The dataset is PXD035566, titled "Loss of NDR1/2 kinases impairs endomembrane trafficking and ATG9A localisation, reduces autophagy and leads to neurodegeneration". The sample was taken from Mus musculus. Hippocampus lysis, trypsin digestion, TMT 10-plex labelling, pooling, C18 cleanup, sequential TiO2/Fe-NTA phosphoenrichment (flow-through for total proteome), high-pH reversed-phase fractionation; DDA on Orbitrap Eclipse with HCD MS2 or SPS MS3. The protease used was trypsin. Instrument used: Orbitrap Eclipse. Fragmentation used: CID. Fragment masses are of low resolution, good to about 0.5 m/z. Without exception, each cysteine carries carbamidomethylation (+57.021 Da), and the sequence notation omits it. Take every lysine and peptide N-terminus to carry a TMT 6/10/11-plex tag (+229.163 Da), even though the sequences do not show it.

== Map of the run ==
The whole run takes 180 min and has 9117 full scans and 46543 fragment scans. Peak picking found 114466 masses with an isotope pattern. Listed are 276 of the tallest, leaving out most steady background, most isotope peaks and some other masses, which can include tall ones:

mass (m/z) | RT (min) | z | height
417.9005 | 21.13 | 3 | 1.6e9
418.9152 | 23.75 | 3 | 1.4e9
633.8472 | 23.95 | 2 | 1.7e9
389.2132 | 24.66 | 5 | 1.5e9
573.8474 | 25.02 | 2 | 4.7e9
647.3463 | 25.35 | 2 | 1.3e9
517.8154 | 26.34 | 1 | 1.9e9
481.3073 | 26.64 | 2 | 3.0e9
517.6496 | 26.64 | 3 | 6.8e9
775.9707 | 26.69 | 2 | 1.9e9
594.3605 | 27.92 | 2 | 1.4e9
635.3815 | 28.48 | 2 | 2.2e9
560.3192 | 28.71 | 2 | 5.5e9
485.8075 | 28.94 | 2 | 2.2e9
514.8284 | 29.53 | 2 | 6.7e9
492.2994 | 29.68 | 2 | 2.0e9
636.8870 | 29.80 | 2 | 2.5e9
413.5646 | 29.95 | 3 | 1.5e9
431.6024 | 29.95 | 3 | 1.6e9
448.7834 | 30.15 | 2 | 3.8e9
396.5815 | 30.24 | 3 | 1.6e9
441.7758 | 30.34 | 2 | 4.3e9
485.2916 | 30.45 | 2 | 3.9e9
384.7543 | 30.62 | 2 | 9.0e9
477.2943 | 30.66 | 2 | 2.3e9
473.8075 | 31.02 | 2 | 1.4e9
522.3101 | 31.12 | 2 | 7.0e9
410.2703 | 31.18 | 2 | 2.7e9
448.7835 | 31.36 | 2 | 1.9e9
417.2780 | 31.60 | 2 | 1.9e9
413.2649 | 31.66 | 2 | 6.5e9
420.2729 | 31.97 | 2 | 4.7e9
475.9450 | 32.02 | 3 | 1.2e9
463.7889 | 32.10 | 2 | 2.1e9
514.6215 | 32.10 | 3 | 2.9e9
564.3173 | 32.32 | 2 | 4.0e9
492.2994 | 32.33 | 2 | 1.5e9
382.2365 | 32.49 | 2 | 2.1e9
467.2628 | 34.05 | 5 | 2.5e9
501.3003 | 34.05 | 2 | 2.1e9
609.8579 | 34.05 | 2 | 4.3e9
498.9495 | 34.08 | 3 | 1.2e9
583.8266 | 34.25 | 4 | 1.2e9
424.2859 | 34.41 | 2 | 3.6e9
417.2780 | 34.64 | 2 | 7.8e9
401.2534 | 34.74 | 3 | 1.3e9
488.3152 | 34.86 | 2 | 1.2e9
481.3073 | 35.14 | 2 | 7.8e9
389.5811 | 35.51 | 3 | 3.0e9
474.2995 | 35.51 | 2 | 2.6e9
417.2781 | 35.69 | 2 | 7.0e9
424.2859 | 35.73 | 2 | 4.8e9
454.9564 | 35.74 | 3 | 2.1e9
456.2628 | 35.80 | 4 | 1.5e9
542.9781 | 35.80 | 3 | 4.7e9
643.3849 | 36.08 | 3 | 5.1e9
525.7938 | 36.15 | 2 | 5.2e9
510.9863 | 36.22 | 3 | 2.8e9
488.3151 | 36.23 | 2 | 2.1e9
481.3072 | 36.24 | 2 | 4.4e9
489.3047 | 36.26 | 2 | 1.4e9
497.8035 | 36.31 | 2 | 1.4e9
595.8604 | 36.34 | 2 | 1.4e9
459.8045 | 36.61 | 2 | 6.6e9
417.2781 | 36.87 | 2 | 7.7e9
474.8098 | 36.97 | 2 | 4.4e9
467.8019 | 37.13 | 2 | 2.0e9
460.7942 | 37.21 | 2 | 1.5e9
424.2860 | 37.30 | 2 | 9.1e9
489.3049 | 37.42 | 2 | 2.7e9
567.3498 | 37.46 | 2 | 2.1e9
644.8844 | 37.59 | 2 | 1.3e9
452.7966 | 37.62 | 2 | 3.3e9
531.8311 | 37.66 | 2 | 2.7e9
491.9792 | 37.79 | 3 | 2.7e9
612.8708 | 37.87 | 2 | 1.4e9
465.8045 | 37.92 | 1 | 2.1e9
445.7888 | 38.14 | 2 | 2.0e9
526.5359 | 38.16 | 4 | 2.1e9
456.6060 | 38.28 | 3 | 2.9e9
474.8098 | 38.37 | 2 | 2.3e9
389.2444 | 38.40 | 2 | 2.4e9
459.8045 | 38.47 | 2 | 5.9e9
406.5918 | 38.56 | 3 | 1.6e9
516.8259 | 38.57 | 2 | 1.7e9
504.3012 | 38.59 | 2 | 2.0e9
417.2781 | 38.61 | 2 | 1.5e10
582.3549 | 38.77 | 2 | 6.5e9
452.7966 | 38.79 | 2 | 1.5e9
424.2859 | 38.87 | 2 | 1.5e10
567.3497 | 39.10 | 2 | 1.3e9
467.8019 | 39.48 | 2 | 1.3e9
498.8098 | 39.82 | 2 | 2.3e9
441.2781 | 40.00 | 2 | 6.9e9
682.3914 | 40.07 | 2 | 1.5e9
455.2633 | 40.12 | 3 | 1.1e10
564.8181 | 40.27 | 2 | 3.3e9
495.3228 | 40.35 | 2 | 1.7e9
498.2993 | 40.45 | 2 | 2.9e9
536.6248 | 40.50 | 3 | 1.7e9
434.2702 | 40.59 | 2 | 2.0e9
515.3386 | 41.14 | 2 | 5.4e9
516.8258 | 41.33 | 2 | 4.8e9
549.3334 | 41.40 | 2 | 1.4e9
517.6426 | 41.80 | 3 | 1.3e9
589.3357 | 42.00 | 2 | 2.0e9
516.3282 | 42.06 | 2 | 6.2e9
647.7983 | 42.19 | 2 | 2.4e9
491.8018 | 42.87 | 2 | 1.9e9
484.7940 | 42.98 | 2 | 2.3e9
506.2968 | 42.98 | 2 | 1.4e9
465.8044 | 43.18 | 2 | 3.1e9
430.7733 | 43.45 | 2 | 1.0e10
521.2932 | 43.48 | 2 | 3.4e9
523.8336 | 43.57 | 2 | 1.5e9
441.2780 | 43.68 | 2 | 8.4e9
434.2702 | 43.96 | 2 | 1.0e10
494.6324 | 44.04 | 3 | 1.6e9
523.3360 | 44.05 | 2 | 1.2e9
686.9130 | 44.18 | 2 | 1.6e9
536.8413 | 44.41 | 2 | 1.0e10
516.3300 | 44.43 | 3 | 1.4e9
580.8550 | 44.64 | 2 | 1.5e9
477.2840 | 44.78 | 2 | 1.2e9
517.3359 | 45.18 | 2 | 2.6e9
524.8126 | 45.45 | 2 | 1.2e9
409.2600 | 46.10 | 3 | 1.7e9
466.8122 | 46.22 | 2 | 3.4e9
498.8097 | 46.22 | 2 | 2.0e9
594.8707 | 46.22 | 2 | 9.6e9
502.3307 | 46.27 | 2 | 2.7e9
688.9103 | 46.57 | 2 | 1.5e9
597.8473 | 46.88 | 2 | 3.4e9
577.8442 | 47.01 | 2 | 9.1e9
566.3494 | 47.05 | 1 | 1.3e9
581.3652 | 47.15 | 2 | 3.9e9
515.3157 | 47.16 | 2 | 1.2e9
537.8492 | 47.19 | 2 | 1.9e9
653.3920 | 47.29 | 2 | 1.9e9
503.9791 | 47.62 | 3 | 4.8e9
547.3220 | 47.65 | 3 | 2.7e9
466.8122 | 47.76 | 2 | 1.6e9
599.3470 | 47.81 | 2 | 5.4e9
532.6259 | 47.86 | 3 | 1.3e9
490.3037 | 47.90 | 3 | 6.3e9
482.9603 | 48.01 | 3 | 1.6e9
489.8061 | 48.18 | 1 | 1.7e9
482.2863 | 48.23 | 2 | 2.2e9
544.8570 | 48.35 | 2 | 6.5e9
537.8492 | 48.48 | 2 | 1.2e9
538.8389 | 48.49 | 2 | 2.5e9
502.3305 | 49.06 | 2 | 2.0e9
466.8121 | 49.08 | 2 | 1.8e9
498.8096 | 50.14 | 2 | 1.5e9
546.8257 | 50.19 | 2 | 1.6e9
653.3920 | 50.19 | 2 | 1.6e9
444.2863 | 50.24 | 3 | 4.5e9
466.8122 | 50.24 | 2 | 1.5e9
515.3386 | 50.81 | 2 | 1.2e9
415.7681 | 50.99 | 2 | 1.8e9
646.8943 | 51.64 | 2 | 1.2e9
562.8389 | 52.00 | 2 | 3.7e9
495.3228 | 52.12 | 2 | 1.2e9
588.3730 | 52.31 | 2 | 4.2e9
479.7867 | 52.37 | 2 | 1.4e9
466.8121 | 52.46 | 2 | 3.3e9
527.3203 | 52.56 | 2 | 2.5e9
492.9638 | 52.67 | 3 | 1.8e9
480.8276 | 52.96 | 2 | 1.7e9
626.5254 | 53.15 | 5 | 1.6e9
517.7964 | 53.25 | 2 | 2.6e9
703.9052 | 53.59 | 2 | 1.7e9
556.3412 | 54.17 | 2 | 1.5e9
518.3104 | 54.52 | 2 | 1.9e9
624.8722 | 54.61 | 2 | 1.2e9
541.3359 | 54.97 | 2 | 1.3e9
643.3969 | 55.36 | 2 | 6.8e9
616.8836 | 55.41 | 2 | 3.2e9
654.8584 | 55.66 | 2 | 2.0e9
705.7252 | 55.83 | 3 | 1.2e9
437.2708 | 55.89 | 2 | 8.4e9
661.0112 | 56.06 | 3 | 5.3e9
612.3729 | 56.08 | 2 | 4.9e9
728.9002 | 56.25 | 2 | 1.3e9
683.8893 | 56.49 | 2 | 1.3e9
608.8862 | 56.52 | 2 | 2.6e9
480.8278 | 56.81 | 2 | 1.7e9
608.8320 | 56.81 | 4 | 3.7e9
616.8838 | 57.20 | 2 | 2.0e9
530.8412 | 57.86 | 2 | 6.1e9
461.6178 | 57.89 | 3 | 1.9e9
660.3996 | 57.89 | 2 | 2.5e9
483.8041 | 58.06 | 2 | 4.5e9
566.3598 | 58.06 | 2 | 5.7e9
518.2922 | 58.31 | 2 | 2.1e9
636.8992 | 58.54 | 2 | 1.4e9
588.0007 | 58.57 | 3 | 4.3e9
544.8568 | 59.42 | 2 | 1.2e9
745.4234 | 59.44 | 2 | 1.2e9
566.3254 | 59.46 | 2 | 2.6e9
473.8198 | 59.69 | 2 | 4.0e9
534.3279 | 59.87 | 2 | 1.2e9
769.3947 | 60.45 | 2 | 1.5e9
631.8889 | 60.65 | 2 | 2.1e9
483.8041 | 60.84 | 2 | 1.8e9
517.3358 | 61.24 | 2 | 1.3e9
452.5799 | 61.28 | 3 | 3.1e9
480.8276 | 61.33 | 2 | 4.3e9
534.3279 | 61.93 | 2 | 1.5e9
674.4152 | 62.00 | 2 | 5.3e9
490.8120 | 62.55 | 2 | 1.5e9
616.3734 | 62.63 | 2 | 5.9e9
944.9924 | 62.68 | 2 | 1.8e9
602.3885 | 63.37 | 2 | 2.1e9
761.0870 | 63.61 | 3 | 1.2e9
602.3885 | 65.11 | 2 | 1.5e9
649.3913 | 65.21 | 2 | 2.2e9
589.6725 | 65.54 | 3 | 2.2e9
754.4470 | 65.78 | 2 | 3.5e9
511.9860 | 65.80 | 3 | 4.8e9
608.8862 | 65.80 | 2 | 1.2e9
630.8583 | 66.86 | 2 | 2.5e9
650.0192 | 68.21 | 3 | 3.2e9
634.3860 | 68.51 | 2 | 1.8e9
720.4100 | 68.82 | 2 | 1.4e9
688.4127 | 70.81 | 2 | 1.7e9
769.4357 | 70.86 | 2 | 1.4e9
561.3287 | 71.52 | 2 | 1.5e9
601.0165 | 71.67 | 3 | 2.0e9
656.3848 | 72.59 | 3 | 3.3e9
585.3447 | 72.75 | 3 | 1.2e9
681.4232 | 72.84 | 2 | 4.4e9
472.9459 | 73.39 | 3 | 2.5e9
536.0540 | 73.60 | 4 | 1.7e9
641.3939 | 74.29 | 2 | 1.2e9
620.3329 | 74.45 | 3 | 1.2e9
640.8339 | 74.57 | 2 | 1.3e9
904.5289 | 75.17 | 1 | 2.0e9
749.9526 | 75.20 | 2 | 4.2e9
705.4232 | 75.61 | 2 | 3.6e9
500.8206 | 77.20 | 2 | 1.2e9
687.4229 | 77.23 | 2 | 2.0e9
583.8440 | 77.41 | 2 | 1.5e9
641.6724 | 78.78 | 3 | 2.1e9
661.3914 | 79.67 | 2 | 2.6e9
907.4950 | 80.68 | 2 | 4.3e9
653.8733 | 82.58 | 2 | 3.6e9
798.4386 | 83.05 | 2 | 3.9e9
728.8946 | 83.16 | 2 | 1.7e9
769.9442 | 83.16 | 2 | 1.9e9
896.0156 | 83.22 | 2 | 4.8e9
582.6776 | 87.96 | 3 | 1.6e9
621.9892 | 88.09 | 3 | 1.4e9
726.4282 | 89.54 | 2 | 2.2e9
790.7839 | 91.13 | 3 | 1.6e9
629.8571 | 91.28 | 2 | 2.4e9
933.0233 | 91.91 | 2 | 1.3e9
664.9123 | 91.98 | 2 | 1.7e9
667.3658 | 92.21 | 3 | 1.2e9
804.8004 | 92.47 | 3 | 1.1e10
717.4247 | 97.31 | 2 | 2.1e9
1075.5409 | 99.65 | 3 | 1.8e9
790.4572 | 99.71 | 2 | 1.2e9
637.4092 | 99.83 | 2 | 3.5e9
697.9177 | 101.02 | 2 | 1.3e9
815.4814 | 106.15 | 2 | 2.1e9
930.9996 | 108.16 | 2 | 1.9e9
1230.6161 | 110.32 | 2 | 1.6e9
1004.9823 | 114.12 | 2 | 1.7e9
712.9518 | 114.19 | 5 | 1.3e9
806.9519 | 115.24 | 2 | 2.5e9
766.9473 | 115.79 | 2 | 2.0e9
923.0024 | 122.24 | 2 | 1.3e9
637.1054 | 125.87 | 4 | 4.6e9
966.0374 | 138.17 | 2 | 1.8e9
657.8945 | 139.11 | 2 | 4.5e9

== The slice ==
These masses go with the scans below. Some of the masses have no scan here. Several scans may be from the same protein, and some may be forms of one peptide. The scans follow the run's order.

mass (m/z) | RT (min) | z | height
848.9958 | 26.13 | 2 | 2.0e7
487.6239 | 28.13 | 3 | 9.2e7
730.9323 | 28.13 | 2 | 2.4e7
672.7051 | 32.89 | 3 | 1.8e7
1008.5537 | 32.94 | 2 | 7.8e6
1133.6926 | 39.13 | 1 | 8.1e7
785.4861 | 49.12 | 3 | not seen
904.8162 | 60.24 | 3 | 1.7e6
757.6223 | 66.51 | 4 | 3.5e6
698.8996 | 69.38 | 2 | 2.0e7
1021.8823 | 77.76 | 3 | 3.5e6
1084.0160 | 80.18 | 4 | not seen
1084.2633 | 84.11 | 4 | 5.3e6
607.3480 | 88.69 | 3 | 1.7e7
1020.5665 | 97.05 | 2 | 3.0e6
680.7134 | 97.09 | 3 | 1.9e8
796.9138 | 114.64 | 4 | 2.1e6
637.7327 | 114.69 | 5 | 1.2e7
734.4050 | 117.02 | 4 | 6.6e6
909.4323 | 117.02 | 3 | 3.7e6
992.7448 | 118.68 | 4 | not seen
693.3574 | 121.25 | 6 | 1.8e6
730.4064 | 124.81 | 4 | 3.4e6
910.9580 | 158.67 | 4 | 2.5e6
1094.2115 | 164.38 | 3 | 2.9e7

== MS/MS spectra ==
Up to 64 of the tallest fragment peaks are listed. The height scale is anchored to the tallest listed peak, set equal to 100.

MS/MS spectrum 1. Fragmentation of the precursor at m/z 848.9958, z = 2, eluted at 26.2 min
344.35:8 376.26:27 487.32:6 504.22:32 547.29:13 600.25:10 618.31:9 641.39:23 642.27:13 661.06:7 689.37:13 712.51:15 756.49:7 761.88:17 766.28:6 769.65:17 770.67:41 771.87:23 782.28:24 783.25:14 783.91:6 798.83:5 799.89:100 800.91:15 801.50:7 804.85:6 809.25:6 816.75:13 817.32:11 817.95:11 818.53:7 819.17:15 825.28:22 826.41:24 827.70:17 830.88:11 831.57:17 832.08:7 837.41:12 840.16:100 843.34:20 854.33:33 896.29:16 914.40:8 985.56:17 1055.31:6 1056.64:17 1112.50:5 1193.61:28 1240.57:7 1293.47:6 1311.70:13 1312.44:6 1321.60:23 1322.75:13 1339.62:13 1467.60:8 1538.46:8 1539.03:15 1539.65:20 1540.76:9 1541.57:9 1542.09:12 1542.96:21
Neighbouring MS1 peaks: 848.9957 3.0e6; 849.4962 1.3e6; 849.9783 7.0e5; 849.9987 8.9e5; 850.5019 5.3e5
Top candidate: RAQSELAAHQK
Reliability: 99%
Peak labels:
mz,ion
376.26,y1
487.32,y2-NH3
504.22,y2
641.39,y3
712.51,y4
766.28,y5-NH3
801.50,b5
840.16,prec-H2O²⁺
896.29,y6 or b6-H2O
914.40,b6
985.56,b7
1056.64,b8
1112.50,y8
1193.61,b9
1240.57,y9
1311.70,y10
1321.60,b10
1322.75,b10 isotope

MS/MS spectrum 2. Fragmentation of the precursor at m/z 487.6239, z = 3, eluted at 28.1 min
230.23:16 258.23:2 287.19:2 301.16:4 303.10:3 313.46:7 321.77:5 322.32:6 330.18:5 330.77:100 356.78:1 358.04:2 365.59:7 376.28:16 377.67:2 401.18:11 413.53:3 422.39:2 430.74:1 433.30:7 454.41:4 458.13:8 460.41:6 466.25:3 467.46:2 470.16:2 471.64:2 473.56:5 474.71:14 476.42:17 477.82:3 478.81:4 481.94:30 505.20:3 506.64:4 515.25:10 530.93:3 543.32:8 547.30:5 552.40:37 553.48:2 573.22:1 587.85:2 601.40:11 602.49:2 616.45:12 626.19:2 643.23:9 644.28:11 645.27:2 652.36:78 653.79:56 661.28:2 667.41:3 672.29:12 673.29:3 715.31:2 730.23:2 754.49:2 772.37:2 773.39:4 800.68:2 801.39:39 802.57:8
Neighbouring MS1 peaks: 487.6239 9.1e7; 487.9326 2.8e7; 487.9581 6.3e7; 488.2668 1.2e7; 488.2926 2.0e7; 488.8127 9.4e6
Top candidate: GNSLAEQRK
Reliability: 99%
Peak labels:
mz,ion
287.19,b1
301.16,b4²⁺
330.77,y3²⁺
376.28,y1
401.18,b2
481.94,prec-H2O³⁺
515.25,y2-NH3
530.93,y7²⁺
543.32,b8²⁺
587.85,y8²⁺
601.40,b4
602.49,b4 isotope
672.29,b5
673.29,b5 isotope
801.39,b6
802.57,b6 isotope

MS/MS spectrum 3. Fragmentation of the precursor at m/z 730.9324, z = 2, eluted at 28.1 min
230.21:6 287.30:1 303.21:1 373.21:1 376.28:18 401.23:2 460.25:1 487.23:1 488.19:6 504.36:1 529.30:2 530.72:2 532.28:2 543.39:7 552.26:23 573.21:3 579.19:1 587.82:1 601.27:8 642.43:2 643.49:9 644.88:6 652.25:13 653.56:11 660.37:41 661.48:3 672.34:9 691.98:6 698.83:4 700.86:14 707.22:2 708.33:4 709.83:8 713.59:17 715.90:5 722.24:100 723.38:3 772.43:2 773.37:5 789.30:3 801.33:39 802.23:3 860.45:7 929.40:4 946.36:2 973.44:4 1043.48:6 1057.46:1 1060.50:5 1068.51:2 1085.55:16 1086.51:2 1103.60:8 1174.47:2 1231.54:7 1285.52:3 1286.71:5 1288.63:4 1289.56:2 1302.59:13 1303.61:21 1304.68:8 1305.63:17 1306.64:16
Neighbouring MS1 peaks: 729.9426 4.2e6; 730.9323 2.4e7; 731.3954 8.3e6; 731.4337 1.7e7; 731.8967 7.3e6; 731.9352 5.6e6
Same neutral mass as scan 2, in a different charge state and at about the same time. Shared peaks include scan 2's b2, b4, b5, b6 and y1.
Top candidate: GNSLAEQRK
Reliability: 99%
Peak labels:
mz,ion
373.21,a2
376.28,y1
401.23,b2
460.25,a3
488.19,b3
532.28,y2
573.21,a4
601.27,b4
660.37,y3
661.48,y3 isotope
672.34,b5
722.24,prec-H2O²⁺
773.37,a6
789.30,y4
801.33,b6
802.23,b6 isotope
860.45,y5
929.40,b7
973.44,y6
1043.48,y7-NH3
1060.50,y7
1068.51,b8-NH3
1085.55,b8
1086.51,b8 isotope

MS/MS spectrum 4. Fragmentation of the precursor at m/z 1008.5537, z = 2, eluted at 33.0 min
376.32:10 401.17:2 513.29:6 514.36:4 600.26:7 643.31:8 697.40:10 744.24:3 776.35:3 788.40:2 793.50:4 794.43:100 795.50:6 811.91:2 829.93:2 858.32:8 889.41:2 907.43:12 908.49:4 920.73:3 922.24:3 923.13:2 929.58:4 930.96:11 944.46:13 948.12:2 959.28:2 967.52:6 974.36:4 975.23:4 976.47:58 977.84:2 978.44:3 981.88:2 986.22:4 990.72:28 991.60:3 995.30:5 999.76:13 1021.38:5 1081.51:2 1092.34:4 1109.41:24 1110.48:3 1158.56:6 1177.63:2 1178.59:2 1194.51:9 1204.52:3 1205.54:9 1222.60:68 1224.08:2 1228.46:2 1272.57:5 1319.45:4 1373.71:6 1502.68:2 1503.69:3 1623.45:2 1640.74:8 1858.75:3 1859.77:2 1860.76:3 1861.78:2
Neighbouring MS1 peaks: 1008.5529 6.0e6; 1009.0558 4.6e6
Top candidate: GNIETNHNLPPSHK
Reliability: 99%
Peak labels:
mz,ion
376.32,y1
401.17,b2
513.29,y2
600.26,y3
643.31,b4
697.40,y4
744.24,b5
776.35,y5-H2O
794.43,y5
795.50,y5 isotope
858.32,b6
889.41,y6-H2O
907.43,y6
908.49,y6 isotope
967.52,a7
978.44,b7-NH3
995.30,b7
999.76,prec-H2O²⁺
1021.38,y7
1092.34,b8-NH3
1109.41,b8
1110.48,b8 isotope
1158.56,y8
1194.51,a9
1204.52,b9-H2O
1205.54,b9-NH3
1222.60,b9
1272.57,y9
1319.45,b10
1373.71,y10
1502.68,y11
1503.69,b12
1640.74,b13

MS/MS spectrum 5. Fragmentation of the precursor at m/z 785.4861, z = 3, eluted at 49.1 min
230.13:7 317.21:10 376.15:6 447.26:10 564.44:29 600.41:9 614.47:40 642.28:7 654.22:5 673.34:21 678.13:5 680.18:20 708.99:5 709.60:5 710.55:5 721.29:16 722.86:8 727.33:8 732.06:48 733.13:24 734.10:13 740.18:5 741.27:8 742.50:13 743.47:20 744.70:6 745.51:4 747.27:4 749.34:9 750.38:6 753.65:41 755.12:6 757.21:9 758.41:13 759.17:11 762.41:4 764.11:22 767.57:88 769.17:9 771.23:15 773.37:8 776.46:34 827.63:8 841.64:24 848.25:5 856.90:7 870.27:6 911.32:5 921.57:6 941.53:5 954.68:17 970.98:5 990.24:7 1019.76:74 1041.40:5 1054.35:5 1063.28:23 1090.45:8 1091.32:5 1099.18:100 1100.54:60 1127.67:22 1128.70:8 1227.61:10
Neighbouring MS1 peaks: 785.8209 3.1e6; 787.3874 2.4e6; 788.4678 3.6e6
Top candidate: SPVEEVKPKPEAK
Reliability: 99%
Peak labels:
mz,ion
317.21,b1
376.15,y1
447.26,y2
564.44,y6²⁺
614.47,b7²⁺
642.28,b4
673.34,y4
680.18,y12³⁺
743.47,y7²⁺ or a5
771.23,b5
841.64,b9²⁺
856.90,y9²⁺
870.27,b6
921.57,y10²⁺
954.68,b11²⁺
970.98,y11²⁺
990.24,b12²⁺
1019.76,y12²⁺
1127.67,y6
1128.70,y6 isotope
1227.61,b7

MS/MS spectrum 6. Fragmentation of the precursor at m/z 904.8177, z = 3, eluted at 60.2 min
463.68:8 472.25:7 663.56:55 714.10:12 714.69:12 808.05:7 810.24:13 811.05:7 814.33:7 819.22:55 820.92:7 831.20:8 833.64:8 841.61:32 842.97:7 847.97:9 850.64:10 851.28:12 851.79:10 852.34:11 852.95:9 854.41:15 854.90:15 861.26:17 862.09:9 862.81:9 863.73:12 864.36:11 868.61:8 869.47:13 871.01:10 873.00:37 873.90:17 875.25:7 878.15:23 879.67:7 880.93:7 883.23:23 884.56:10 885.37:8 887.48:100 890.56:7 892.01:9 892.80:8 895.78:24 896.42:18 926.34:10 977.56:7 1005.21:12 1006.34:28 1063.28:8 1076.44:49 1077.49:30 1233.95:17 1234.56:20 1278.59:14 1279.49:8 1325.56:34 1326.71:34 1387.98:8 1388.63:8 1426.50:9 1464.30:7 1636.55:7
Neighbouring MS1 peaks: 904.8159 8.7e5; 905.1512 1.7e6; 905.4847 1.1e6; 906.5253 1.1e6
Top candidate: TQESCGIAPLTPSQSPKPEAR
Reliability: 90%
Peak labels:
mz,ion
463.68,y6²⁺
472.25,y4
663.56,y10²⁺
714.10,y11²⁺
819.22,y13²⁺
841.61,b14-H2O²⁺
850.64,b14²⁺
854.90,y14²⁺
864.36,a6
875.25,b6-NH3
926.34,y6
1005.21,b7
1063.28,y18²⁺
1076.44,b8
1077.49,b8 isotope
1234.56,b19²⁺
1325.56,y10
1326.71,y10 isotope
1426.50,y11

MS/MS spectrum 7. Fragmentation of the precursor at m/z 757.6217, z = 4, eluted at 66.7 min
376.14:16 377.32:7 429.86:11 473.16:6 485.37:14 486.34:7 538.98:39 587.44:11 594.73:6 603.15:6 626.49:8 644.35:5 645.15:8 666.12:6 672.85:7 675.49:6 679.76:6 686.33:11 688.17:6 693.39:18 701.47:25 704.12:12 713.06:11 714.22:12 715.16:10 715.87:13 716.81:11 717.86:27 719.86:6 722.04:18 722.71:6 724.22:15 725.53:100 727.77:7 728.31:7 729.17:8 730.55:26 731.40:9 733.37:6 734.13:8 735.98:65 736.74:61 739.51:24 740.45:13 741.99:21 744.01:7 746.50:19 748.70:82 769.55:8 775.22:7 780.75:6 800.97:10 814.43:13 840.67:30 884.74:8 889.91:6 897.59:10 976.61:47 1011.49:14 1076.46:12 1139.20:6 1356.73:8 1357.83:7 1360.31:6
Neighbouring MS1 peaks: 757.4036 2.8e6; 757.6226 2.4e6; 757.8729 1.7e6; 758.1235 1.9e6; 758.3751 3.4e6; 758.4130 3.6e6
Top candidate: SHFEQW[+31.9898]GTLTDCVVM[+15.9949]RDPNTK
Reliability: 55%
Lower-ranked matches: SHFEQW[+31.9898]GTLTDCVVMRDP[+15.9949]NTK (confidence 30%)
Peak labels (top candidate):
mz,ion
376.14,y1
429.86,b5²⁺
538.98,b6²⁺
715.87,b10-H2O²⁺
897.59,y13²⁺
976.61,y15²⁺
1076.46,b6

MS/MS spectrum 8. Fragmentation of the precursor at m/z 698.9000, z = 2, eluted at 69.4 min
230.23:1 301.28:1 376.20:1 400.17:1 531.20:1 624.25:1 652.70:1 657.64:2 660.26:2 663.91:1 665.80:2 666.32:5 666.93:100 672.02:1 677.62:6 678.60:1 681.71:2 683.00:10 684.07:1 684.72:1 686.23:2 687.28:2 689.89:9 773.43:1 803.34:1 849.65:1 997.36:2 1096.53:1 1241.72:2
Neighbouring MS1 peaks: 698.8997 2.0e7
Top candidate: AVMEIM[+15.9949]TK
Reliability: 90%
Peak labels:
mz,ion
376.20,y1
624.25,y3
660.26,b4
689.89,prec-H2O²⁺

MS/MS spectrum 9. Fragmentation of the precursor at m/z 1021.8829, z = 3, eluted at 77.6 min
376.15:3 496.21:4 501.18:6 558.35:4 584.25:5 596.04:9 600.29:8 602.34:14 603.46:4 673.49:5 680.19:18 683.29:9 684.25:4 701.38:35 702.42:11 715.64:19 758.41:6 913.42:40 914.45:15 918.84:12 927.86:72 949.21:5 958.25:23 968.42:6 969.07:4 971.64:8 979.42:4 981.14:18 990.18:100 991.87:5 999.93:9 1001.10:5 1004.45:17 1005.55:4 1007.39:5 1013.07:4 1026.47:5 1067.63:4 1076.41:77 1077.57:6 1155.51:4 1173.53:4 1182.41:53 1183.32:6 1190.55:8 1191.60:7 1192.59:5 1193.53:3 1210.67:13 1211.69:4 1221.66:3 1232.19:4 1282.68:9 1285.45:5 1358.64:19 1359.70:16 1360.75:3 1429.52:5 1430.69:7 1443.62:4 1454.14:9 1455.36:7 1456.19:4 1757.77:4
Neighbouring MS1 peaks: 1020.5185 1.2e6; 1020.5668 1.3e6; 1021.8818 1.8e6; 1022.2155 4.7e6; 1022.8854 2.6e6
Top candidate: AAETVPDLPSPPTEAPAPASNTSTRK
Reliability: 90%
Peak labels:
mz,ion
376.15,y1
501.18,b3
584.25,b4-H2O
596.04,y9²⁺
602.34,b4
603.46,b4 isotope
680.19,y18³⁺ or y11²⁺
683.29,b5-H2O
684.25,b5-H2O isotope
701.38,b5
715.64,y12²⁺
913.42,b7
914.45,b7 isotope
927.86,y16²⁺
1004.45,y7-H2O
1026.47,b8
1076.41,y19²⁺
1182.41,y21²⁺
1190.55,y9
1191.60,y9 isotope
1210.67,b10
1211.69,b10 isotope
1282.68,y23²⁺
1358.64,y11
1359.70,y11 isotope

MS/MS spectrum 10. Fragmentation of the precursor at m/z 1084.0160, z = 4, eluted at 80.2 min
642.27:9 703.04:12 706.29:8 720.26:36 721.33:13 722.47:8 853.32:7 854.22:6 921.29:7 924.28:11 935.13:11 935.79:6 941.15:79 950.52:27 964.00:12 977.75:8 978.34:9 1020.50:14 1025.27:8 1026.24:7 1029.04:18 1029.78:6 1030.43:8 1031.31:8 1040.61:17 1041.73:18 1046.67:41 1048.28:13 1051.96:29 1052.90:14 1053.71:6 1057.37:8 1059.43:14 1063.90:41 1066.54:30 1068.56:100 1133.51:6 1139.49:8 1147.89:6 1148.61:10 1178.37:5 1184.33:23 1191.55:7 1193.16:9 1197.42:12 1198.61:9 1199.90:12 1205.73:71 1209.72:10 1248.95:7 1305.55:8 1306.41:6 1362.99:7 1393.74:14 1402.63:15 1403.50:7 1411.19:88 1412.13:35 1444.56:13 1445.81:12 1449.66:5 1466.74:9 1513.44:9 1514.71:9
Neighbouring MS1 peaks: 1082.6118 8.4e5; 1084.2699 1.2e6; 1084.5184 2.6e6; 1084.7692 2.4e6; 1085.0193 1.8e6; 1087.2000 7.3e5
Top candidate: M[+15.9949]SLEFATGDSTQPNGGLSHTGTPKPPGVQMDQPCCR
Reliability: 90%
Peak labels:
mz,ion
706.29,b4
720.26,y5
721.33,y5 isotope
853.32,b5
924.28,b6
941.15,y24³⁺
964.00,b24³⁺
1191.55,y19²⁺
1197.42,b9
1198.61,b9 isotope
1205.73,b31³⁺
1305.55,y22²⁺
1444.56,y12

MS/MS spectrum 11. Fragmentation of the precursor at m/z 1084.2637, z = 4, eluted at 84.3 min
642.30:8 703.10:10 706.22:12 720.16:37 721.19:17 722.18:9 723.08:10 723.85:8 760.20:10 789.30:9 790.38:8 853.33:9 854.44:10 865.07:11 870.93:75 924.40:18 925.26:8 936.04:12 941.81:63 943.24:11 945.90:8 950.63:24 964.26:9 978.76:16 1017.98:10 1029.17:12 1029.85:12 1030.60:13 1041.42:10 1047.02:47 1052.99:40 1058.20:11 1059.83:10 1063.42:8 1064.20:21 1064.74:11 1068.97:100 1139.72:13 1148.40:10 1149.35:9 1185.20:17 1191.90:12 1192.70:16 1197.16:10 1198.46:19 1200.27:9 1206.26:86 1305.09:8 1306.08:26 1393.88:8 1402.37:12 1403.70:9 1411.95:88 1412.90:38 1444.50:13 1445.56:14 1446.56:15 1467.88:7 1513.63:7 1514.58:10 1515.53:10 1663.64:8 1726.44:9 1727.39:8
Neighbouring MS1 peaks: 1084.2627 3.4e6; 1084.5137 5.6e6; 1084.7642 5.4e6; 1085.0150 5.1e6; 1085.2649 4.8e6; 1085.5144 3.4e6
Against scan 10, the neutral mass is about 0.99 Da heavier. The peaks in common include that scan's b4, b5, b6, b24³⁺, y5, y12, y19²⁺ and y22²⁺.
Top candidate: M[+15.9949]SLEFATGDSTQPN[+0.9840]GGLSHTGTPKPPGVQMDQPCCR
Reliability: 70%
Lower-ranked matches: M[+15.9949]SLEFATGDSTQ[+0.9840]PNGGLSHTGTPKPPGVQMDQPCCR (confidence 5%); M[+15.9949]SLEFATGDSTQPNGGLSHTGTPKPPGVQMDQ[+0.9840]PCCR (confidence 5%)
Peak labels (top candidate):
mz,ion
703.10,y5-NH3
706.22,b4
720.16,y5
721.19,y5 isotope
853.33,b5
924.40,b6
925.26,b6 isotope
964.26,b24³⁺
1029.17,y16²⁺ or b26³⁺
1139.72,b20²⁺
1148.40,y18²⁺
1191.90,y19²⁺
1305.09,y22²⁺
1444.50,y12
1445.56,b24²⁺
1513.63,b12

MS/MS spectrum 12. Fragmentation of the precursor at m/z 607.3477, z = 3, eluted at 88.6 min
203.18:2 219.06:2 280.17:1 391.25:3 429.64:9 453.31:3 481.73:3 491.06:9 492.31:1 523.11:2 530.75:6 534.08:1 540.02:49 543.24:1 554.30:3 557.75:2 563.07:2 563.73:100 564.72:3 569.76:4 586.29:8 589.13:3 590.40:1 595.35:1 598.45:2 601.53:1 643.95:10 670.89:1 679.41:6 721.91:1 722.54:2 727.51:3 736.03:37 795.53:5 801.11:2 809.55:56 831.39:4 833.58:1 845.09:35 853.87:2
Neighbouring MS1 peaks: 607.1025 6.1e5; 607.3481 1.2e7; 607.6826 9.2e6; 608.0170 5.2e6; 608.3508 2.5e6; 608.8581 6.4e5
Top candidate: KPERSDDALFAL
Reliability: 99%
Peak labels:
mz,ion
203.18,y2
429.64,b7³⁺
491.06,b9³⁺
540.02,b10³⁺
563.73,b11³⁺
586.29,b6²⁺
643.95,b7²⁺
679.41,b8²⁺
736.03,b9²⁺
795.53,b3-H2O
809.55,b10²⁺
845.09,b11²⁺

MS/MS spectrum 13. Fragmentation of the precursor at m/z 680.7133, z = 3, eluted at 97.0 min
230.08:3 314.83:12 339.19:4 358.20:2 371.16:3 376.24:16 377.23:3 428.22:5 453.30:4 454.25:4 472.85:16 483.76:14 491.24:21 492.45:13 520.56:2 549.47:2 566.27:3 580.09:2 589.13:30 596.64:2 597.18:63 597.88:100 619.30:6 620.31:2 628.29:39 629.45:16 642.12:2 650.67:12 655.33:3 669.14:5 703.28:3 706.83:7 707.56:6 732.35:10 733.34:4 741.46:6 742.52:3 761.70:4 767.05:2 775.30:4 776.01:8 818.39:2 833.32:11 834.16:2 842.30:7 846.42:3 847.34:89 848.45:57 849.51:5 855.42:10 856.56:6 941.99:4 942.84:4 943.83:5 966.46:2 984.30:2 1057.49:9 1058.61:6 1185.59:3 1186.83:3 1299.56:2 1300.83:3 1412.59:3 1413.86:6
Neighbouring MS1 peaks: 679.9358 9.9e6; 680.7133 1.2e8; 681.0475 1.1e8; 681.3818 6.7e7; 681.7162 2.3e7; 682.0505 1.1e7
Top candidate: QNFIDPLQNLHDK
Reliability: 99%
Peak labels:
mz,ion
314.83,y3²⁺
371.16,y4²⁺
376.24,y1
377.23,y1 isotope
428.22,y5²⁺
472.85,b6²⁺
483.76,y6-NH3²⁺ or y6-H2O²⁺
491.24,y2
597.18,y8²⁺
619.30,b3
620.31,b3 isotope
628.29,y3
629.45,y3 isotope
650.67,b9²⁺
655.33,y9²⁺
706.83,b10²⁺
732.35,b4
733.34,b4 isotope
741.46,y4
742.52,y4 isotope
775.30,b11²⁺
847.34,b5
848.45,b5 isotope
855.42,y5
856.56,y5 isotope
1057.49,b7
1058.61,b7 isotope
1185.59,b8
1299.56,b9
1412.59,b10

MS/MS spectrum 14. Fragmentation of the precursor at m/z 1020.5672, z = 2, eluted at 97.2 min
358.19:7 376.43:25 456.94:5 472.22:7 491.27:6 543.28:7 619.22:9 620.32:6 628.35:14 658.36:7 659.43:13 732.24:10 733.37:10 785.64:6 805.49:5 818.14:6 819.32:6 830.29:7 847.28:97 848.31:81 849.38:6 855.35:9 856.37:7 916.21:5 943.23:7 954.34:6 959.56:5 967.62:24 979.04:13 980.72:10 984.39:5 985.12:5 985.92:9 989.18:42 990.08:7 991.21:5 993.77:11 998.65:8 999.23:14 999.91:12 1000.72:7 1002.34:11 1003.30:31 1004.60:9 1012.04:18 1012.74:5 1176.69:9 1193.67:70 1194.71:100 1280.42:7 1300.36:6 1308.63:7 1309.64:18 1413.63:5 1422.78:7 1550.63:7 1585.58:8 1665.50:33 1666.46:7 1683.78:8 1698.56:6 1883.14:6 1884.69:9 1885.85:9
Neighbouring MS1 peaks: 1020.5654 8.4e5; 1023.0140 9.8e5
Same neutral mass as scan 13, at another charge and at about the same time. Shared peaks include scan 13's b3, b4, b5, y1, y2, y3 and y5.
Top candidate: QNFIDPLQNLHDK
Reliability: 99%
Peak labels:
mz,ion
376.43,y1
472.22,b2
491.27,y2
619.22,b3
628.35,y3
732.24,b4
819.32,a5
830.29,b5-NH3
847.28,b5
855.35,y5
1176.69,y8-NH3
1193.67,y8
1308.63,y9

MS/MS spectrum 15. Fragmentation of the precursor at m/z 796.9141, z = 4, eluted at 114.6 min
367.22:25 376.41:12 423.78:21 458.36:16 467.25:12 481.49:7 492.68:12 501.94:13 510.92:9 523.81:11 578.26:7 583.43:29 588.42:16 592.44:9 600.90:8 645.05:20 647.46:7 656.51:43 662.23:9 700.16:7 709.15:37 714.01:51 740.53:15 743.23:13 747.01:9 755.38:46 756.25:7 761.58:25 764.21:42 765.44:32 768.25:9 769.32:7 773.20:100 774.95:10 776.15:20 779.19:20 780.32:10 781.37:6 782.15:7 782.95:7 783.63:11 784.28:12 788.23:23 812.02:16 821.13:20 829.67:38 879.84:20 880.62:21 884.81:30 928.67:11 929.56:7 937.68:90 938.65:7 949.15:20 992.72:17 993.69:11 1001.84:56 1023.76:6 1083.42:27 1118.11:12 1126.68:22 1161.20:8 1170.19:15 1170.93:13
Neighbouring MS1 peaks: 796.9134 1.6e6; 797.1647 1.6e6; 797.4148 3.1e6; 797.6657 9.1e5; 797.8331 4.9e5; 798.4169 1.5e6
Top candidate: HNHDLSSYQDTIQQLENELRGTK
Reliability: 99%
Peak labels:
mz,ion
367.22,b1 or b4²⁺
376.41,y1
423.78,b5²⁺
467.25,b6²⁺ or y6²⁺
481.49,b2
510.92,b7²⁺
523.81,y7²⁺
588.42,y8²⁺
592.44,b8²⁺
645.05,y9²⁺
656.51,b9²⁺
709.15,y10²⁺
714.01,b10²⁺ or b16³⁺
755.38,b11-H2O²⁺
764.21,b11²⁺
773.20,y11²⁺
829.67,y12²⁺
884.81,b13²⁺ or b20³⁺
937.68,y14²⁺
949.15,b14²⁺
1001.84,y15²⁺
1083.42,y16²⁺
1126.68,y17²⁺
1161.20,y18-H2O²⁺
1170.19,y18²⁺

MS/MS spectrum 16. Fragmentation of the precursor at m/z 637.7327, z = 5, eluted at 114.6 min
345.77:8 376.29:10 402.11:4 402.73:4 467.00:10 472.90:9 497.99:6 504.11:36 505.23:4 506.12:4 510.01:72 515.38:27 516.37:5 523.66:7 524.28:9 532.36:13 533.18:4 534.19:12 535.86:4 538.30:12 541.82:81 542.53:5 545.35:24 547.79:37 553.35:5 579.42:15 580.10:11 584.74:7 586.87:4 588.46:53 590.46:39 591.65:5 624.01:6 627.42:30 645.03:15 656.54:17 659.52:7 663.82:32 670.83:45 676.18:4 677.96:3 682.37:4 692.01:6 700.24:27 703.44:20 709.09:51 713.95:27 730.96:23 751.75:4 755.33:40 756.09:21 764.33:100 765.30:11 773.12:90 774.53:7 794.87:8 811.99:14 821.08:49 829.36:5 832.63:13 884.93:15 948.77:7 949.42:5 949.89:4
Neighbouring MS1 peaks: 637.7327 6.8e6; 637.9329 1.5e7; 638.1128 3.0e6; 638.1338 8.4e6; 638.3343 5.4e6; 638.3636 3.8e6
Same neutral mass as scan 15, in a different charge state and at about the same time. Shared peaks include that scan's b9²⁺, b11²⁺, y1, y8²⁺, y9²⁺, y10²⁺ and y11²⁺.
Top candidate: HNHDLSSYQDTIQQLENELRGTK
Reliability: 99%
Peak labels:
mz,ion
376.29,y1
534.19,y3
547.79,b12³⁺
588.46,y8²⁺
590.46,a3 or b13³⁺
645.03,y9²⁺
656.54,b9²⁺
670.83,b15³⁺
709.09,y10²⁺
713.95,b10²⁺ or b16³⁺
764.33,b11²⁺
773.12,y11²⁺
794.87,b18³⁺
811.99,b12-H2O²⁺
821.08,b12²⁺
832.63,b19³⁺
884.93,b13²⁺

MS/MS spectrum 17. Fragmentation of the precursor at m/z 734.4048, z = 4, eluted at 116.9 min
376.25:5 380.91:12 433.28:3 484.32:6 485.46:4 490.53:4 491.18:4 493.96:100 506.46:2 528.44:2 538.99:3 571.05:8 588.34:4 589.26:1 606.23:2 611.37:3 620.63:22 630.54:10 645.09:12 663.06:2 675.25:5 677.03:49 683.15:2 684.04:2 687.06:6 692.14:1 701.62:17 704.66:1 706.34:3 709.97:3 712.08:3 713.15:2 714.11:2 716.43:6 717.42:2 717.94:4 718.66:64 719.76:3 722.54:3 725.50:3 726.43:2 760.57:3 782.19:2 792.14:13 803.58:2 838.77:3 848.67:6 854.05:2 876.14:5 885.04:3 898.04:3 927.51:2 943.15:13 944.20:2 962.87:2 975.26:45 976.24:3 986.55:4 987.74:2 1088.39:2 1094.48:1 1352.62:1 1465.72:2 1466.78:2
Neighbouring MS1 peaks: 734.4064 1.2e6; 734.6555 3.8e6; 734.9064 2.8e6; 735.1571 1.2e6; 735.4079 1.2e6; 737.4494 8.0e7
Top candidate: M[+15.9949]RDSYIEVLLPLGTDPELRDK
Reliability: 99%
Peak labels:
mz,ion
376.25,y1
380.91,y4²⁺
491.18,y2
493.96,y6²⁺
528.44,y12³⁺
620.63,b8²⁺
677.03,b9²⁺
687.06,y10²⁺
760.57,y4
792.14,y12²⁺
848.67,y13²⁺
898.04,y14²⁺
975.26,b15²⁺
986.55,y6
987.74,y6 isotope
1088.39,b17²⁺
1465.72,b10
1466.78,b10 isotope

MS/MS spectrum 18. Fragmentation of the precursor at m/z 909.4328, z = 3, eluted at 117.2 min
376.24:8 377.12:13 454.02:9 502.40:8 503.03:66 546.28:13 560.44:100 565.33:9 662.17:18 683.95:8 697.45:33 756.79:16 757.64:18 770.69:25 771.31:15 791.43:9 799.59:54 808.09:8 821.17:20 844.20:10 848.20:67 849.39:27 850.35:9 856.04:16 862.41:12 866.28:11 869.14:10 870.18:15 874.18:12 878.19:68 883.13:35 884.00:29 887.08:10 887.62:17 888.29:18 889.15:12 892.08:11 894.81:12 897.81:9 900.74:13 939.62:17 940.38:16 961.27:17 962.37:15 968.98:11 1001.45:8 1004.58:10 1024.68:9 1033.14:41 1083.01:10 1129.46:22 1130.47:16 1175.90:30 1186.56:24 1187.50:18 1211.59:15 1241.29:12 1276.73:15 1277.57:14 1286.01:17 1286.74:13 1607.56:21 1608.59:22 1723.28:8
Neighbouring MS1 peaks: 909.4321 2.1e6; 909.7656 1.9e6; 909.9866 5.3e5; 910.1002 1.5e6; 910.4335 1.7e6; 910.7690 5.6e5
Top candidate: FGRELGDDCNFGPALGEVGEAMR
Reliability: 99%
Peak labels:
mz,ion
377.12,b1 or y3
503.03,b7²⁺
560.44,b8²⁺
565.33,y11²⁺
662.17,y6
697.45,b10²⁺
770.69,b11²⁺
799.59,b12²⁺
848.20,y8
849.39,y8 isotope
883.13,b14²⁺
961.27,y9
1004.58,y19²⁺
1033.14,b17²⁺
1129.46,y11
1130.47,y11 isotope
1175.90,y22²⁺ or b20²⁺
1186.56,y12
1187.50,y12 isotope
1276.73,b22²⁺
1607.56,y15
1608.59,y15 isotope

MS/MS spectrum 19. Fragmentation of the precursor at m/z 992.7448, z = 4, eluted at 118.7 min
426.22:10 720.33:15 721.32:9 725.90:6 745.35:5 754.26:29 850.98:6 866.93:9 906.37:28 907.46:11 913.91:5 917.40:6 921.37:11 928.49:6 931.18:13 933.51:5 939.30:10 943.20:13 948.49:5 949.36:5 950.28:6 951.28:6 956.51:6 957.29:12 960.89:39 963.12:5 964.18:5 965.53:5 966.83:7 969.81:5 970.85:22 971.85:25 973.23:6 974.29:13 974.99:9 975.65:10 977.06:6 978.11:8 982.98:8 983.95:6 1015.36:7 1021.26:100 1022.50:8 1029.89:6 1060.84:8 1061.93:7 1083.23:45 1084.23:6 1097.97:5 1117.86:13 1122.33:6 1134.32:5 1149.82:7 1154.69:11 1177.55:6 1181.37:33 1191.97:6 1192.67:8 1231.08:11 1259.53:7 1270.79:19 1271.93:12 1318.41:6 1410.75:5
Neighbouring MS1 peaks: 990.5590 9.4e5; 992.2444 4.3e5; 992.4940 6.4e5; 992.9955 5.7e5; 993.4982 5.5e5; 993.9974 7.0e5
Top candidate: YIVDADDRSGEYSCIFLPEPVGRSEINVEGPPR selected as M+2
Reliability: 90%
Peak labels:
mz,ion
426.22,y4
720.33,b4
721.32,b4 isotope
725.90,b11²⁺
850.98,b13²⁺
866.93,y16²⁺
906.37,b6
907.46,b6 isotope
931.18,b14²⁺
957.29,b23³⁺
1021.26,b7
1060.84,b16²⁺
1083.23,y29³⁺
1117.86,b17²⁺
1177.55,b8
1181.37,b29³⁺
1231.08,b19²⁺

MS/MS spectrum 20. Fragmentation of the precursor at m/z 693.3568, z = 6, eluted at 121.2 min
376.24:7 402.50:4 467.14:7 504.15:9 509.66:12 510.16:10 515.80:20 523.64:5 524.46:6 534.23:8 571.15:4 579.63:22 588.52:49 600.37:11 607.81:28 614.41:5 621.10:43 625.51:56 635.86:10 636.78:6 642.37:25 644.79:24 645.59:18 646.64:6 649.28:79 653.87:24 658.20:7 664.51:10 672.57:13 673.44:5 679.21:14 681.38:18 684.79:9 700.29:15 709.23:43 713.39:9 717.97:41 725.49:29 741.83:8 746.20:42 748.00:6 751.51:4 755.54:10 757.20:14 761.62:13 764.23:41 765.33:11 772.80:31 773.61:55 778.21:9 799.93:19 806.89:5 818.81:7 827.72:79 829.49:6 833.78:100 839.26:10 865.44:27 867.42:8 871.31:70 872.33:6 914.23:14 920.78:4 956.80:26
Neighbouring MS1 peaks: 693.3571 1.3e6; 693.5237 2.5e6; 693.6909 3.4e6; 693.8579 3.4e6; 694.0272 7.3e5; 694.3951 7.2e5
Compared with scan 15, the neutral mass is about 970.47 Da heavier. The peaks in common include scan 15's y1, y8²⁺ and y12²⁺.
Top candidate: QLSDIEERHNHDLSSYQDTIQQLENELRGTK
Reliability: 98%
Peak labels:
mz,ion
376.24,y1
402.50,y5²⁺
534.23,y3
588.52,y8²⁺
751.51,y17³⁺
761.62,b17³⁺
799.93,b18³⁺
829.49,y12²⁺
833.78,b19³⁺
871.31,b20³⁺

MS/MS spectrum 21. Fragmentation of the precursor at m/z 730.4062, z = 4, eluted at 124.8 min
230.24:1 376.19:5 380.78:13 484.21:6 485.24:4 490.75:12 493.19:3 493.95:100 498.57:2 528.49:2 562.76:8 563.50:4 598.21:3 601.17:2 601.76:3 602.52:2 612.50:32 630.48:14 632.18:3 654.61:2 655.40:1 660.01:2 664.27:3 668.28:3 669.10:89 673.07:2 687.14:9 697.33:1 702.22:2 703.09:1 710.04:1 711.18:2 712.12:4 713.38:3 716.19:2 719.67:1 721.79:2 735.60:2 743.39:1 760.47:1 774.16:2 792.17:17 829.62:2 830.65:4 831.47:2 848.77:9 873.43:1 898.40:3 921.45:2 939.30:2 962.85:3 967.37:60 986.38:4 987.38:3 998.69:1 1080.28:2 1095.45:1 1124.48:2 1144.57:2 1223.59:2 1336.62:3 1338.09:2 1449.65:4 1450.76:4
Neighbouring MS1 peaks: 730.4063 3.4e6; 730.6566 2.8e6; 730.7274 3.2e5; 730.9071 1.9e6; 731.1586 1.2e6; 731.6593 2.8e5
Compared with scan 17, this peptide measures about 15.99 Da lighter. Recurring here: that scan's y1, y4²⁺, y6, y6²⁺, y10²⁺, y12²⁺, y12³⁺ and y14²⁺. Moved by the same mass, divided by the ion's charge: scan 17's b8²⁺ to 612.50, b9²⁺ to 669.10, b10 to 1449.65, b15²⁺ to 967.37.
Top candidate: MRDSYIEVLLPLGTDPELRDK
Reliability: 99%
Peak labels:
mz,ion
376.19,y1
380.78,y4²⁺
490.75,y11³⁺
493.95,y6²⁺
528.49,y12³⁺
562.76,b7²⁺
601.76,y8²⁺
612.50,b8²⁺
630.48,y9²⁺
632.18,b3
669.10,b9²⁺
687.14,y10²⁺
792.17,y12²⁺
848.77,y13²⁺ or b20³⁺
898.40,y14²⁺
967.37,b15²⁺
986.38,y6
987.38,y6 isotope
1336.62,b9
1449.65,b10
1450.76,b10 isotope

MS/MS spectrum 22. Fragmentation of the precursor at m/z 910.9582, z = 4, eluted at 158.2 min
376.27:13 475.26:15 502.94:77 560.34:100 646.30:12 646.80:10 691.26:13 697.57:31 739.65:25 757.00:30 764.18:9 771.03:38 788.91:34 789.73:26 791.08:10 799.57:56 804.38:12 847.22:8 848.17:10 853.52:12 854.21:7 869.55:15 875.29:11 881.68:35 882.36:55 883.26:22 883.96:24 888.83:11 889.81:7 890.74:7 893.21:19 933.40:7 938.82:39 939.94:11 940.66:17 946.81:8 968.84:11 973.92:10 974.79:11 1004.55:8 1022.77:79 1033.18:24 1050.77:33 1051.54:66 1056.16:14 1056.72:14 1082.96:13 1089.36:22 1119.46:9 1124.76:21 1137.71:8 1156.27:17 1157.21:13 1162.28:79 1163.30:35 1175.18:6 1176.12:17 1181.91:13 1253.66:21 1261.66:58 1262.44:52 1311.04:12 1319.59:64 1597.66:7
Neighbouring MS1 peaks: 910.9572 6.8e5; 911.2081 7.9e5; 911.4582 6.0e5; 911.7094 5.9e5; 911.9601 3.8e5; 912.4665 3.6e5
Relative to scan 18, the neutral mass is about 914.53 Da heavier. Shared peaks include scan 18's b7²⁺, b8²⁺, b10²⁺, b11²⁺, b12²⁺ and b17²⁺. Shifted by that mass, divided by the ion's charge: scan 18's y11²⁺ to 1022.77 (y17²⁺ here).
Top candidate: FGRELGDDCNFGPALGEVGEAMRELSEVK
Reliability: 99%
Peak labels:
mz,ion
376.27,y1
475.26,y2
502.94,b7²⁺
560.34,b8²⁺
691.26,y4
697.57,b10²⁺
739.65,y11²⁺
771.03,b11²⁺
788.91,y12²⁺
799.57,b12²⁺
804.38,y5
848.17,b13²⁺
853.52,y13²⁺
882.36,y14²⁺
933.40,y6
938.82,y15²⁺
946.81,b24³⁺
968.84,b16²⁺ or y25-H2O³⁺
973.92,y16²⁺
1004.55,b7
1022.77,y17²⁺
1033.18,b17²⁺
1051.54,y18²⁺
1082.96,b18²⁺ or y28-H2O³⁺
1119.46,b8
1124.76,y19²⁺
1181.91,y20²⁺
1261.66,y21²⁺
1319.59,y22²⁺
1597.66,b12

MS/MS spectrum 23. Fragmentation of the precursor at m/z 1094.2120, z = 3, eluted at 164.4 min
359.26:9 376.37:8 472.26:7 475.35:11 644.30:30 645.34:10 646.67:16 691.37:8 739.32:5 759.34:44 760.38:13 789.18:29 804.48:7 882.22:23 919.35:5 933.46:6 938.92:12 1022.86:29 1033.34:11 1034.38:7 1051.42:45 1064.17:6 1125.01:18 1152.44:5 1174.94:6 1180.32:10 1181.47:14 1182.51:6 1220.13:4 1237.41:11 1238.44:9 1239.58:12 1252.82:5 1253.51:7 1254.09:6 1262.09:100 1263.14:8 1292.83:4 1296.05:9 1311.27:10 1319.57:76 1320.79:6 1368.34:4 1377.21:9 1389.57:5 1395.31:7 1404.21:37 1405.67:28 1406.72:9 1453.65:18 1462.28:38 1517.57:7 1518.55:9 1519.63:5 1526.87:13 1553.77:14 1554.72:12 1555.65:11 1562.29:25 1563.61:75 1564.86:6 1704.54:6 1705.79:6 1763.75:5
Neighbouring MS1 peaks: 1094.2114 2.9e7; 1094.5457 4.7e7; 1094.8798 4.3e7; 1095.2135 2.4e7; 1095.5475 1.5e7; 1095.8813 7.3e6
Relative to scan 22, this peptide measures about 360.19 Da lighter. Recurring here: scan 22's y14²⁺, y15²⁺, y17²⁺, y18²⁺, y19²⁺, y20²⁺, y21²⁺ and y22²⁺. Shifted by that mass: scan 22's b7 to 644.30 (b4 here), b8 to 759.34 (b5 here), b12 to 1237.41 (b9 here).
Top candidate: ELGDDCNFGPALGEVGEAMRELSEVK
Reliability: 99%
Peak labels:
mz,ion
359.26,b1 or y1-NH3
376.37,y1
472.26,b2
475.35,y2
644.30,b4
645.34,b4 isotope
646.67,y9²⁺
691.37,y4
739.32,y11²⁺
759.34,b5
760.38,b5 isotope
789.18,y12²⁺
804.48,y5
882.22,y14²⁺
919.35,b6
933.46,y6
938.92,y15²⁺
1022.86,y17²⁺
1033.34,b7
1034.38,b7 isotope
1051.42,y18²⁺
1125.01,y19²⁺
1152.44,a8
1181.47,y20²⁺
1237.41,b9
1238.44,b9 isotope
1252.82,y21-H2O²⁺
1262.09,y21²⁺
1296.05,b22²⁺
1319.57,y22²⁺
1405.67,b11 or y24²⁺
1453.65,b25²⁺
1518.55,b12
1519.63,b12 isotope
1705.79,y13

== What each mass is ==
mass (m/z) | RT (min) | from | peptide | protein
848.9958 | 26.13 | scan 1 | RAQSELAAHQK | Psma1
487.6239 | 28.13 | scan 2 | GNSLAEQRK | Tom1l2
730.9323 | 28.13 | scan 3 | GNSLAEQRK | Tom1l2
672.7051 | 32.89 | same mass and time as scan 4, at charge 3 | GNIETNHNLPPSHK | Idh3g
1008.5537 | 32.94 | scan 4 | GNIETNHNLPPSHK | Idh3g
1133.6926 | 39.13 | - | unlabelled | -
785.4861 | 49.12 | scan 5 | SPVEEVKPKPEAK | Nefm
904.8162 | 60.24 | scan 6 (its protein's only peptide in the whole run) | TQESCGIAPLTPSQSPKPEAR | Hspa12b (rests on one peptide)
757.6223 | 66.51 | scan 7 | SHFEQW[+31.9898]GTLTDCVVM[+15.9949]RDPNTK (site uncertain) | Hnrnpa1
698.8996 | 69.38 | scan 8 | AVMEIM[+15.9949]TK | Sh3gl2
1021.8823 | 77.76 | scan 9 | AAETVPDLPSPPTEAPAPASNTSTRK | Tom1l2
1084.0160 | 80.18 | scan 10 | M[+15.9949]SLEFATGDSTQPNGGLSHTGTPKPPGVQMDQPCCR | Sh3gl2
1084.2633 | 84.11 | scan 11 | M[+15.9949]SLEFATGDSTQPN[+0.9840]GGLSHTGTPKPPGVQMDQPCCR (uncertain) | Sh3gl2, if the peptide is right
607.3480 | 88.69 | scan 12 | KPERSDDALFAL | Tom1l2
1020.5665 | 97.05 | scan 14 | QNFIDPLQNLHDK | Sh3gl2
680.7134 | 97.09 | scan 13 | QNFIDPLQNLHDK | Sh3gl2
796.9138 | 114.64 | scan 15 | HNHDLSSYQDTIQQLENELRGTK | Nefm
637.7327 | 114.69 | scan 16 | HNHDLSSYQDTIQQLENELRGTK | Nefm
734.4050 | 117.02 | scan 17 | M[+15.9949]RDSYIEVLLPLGTDPELRDK | Acot9
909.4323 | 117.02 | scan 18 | FGRELGDDCNFGPALGEVGEAMR | Sh3gl2
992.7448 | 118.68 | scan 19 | YIVDADDRSGEYSCIFLPEPVGRSEINVEGPPR selected as M+2 | Bsg
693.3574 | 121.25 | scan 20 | QLSDIEERHNHDLSSYQDTIQQLENELRGTK | Nefm
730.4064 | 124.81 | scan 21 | MRDSYIEVLLPLGTDPELRDK | Acot9
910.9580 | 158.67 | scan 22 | FGRELGDDCNFGPALGEVGEAMRELSEVK | Sh3gl2
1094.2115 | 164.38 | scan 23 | ELGDDCNFGPALGEVGEAMRELSEVK | Sh3gl2

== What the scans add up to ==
- Scans 2, 3, 9 and 12: 3 peptides of TOM1-like protein 2 (Tom1l2, Q5SRX1). These scans cover residues 392-400 and 470-507 of its 507 residues.
- Scans 5, 15, 16 and 20: 3 peptides of Neurofilament medium polypeptide (Nefm, P08553). These scans cover residues 342-372 and 610-622 of its 848 residues.
- Scans 8, 10, 13, 14, 18, 22 and 23: 6 peptides of Endophilin-A1 (Sh3gl2, Q62420). These scans cover residues 46-53, 100-128, 137-149 and 261-296 of its 352 residues. Scan 11 may belong here too.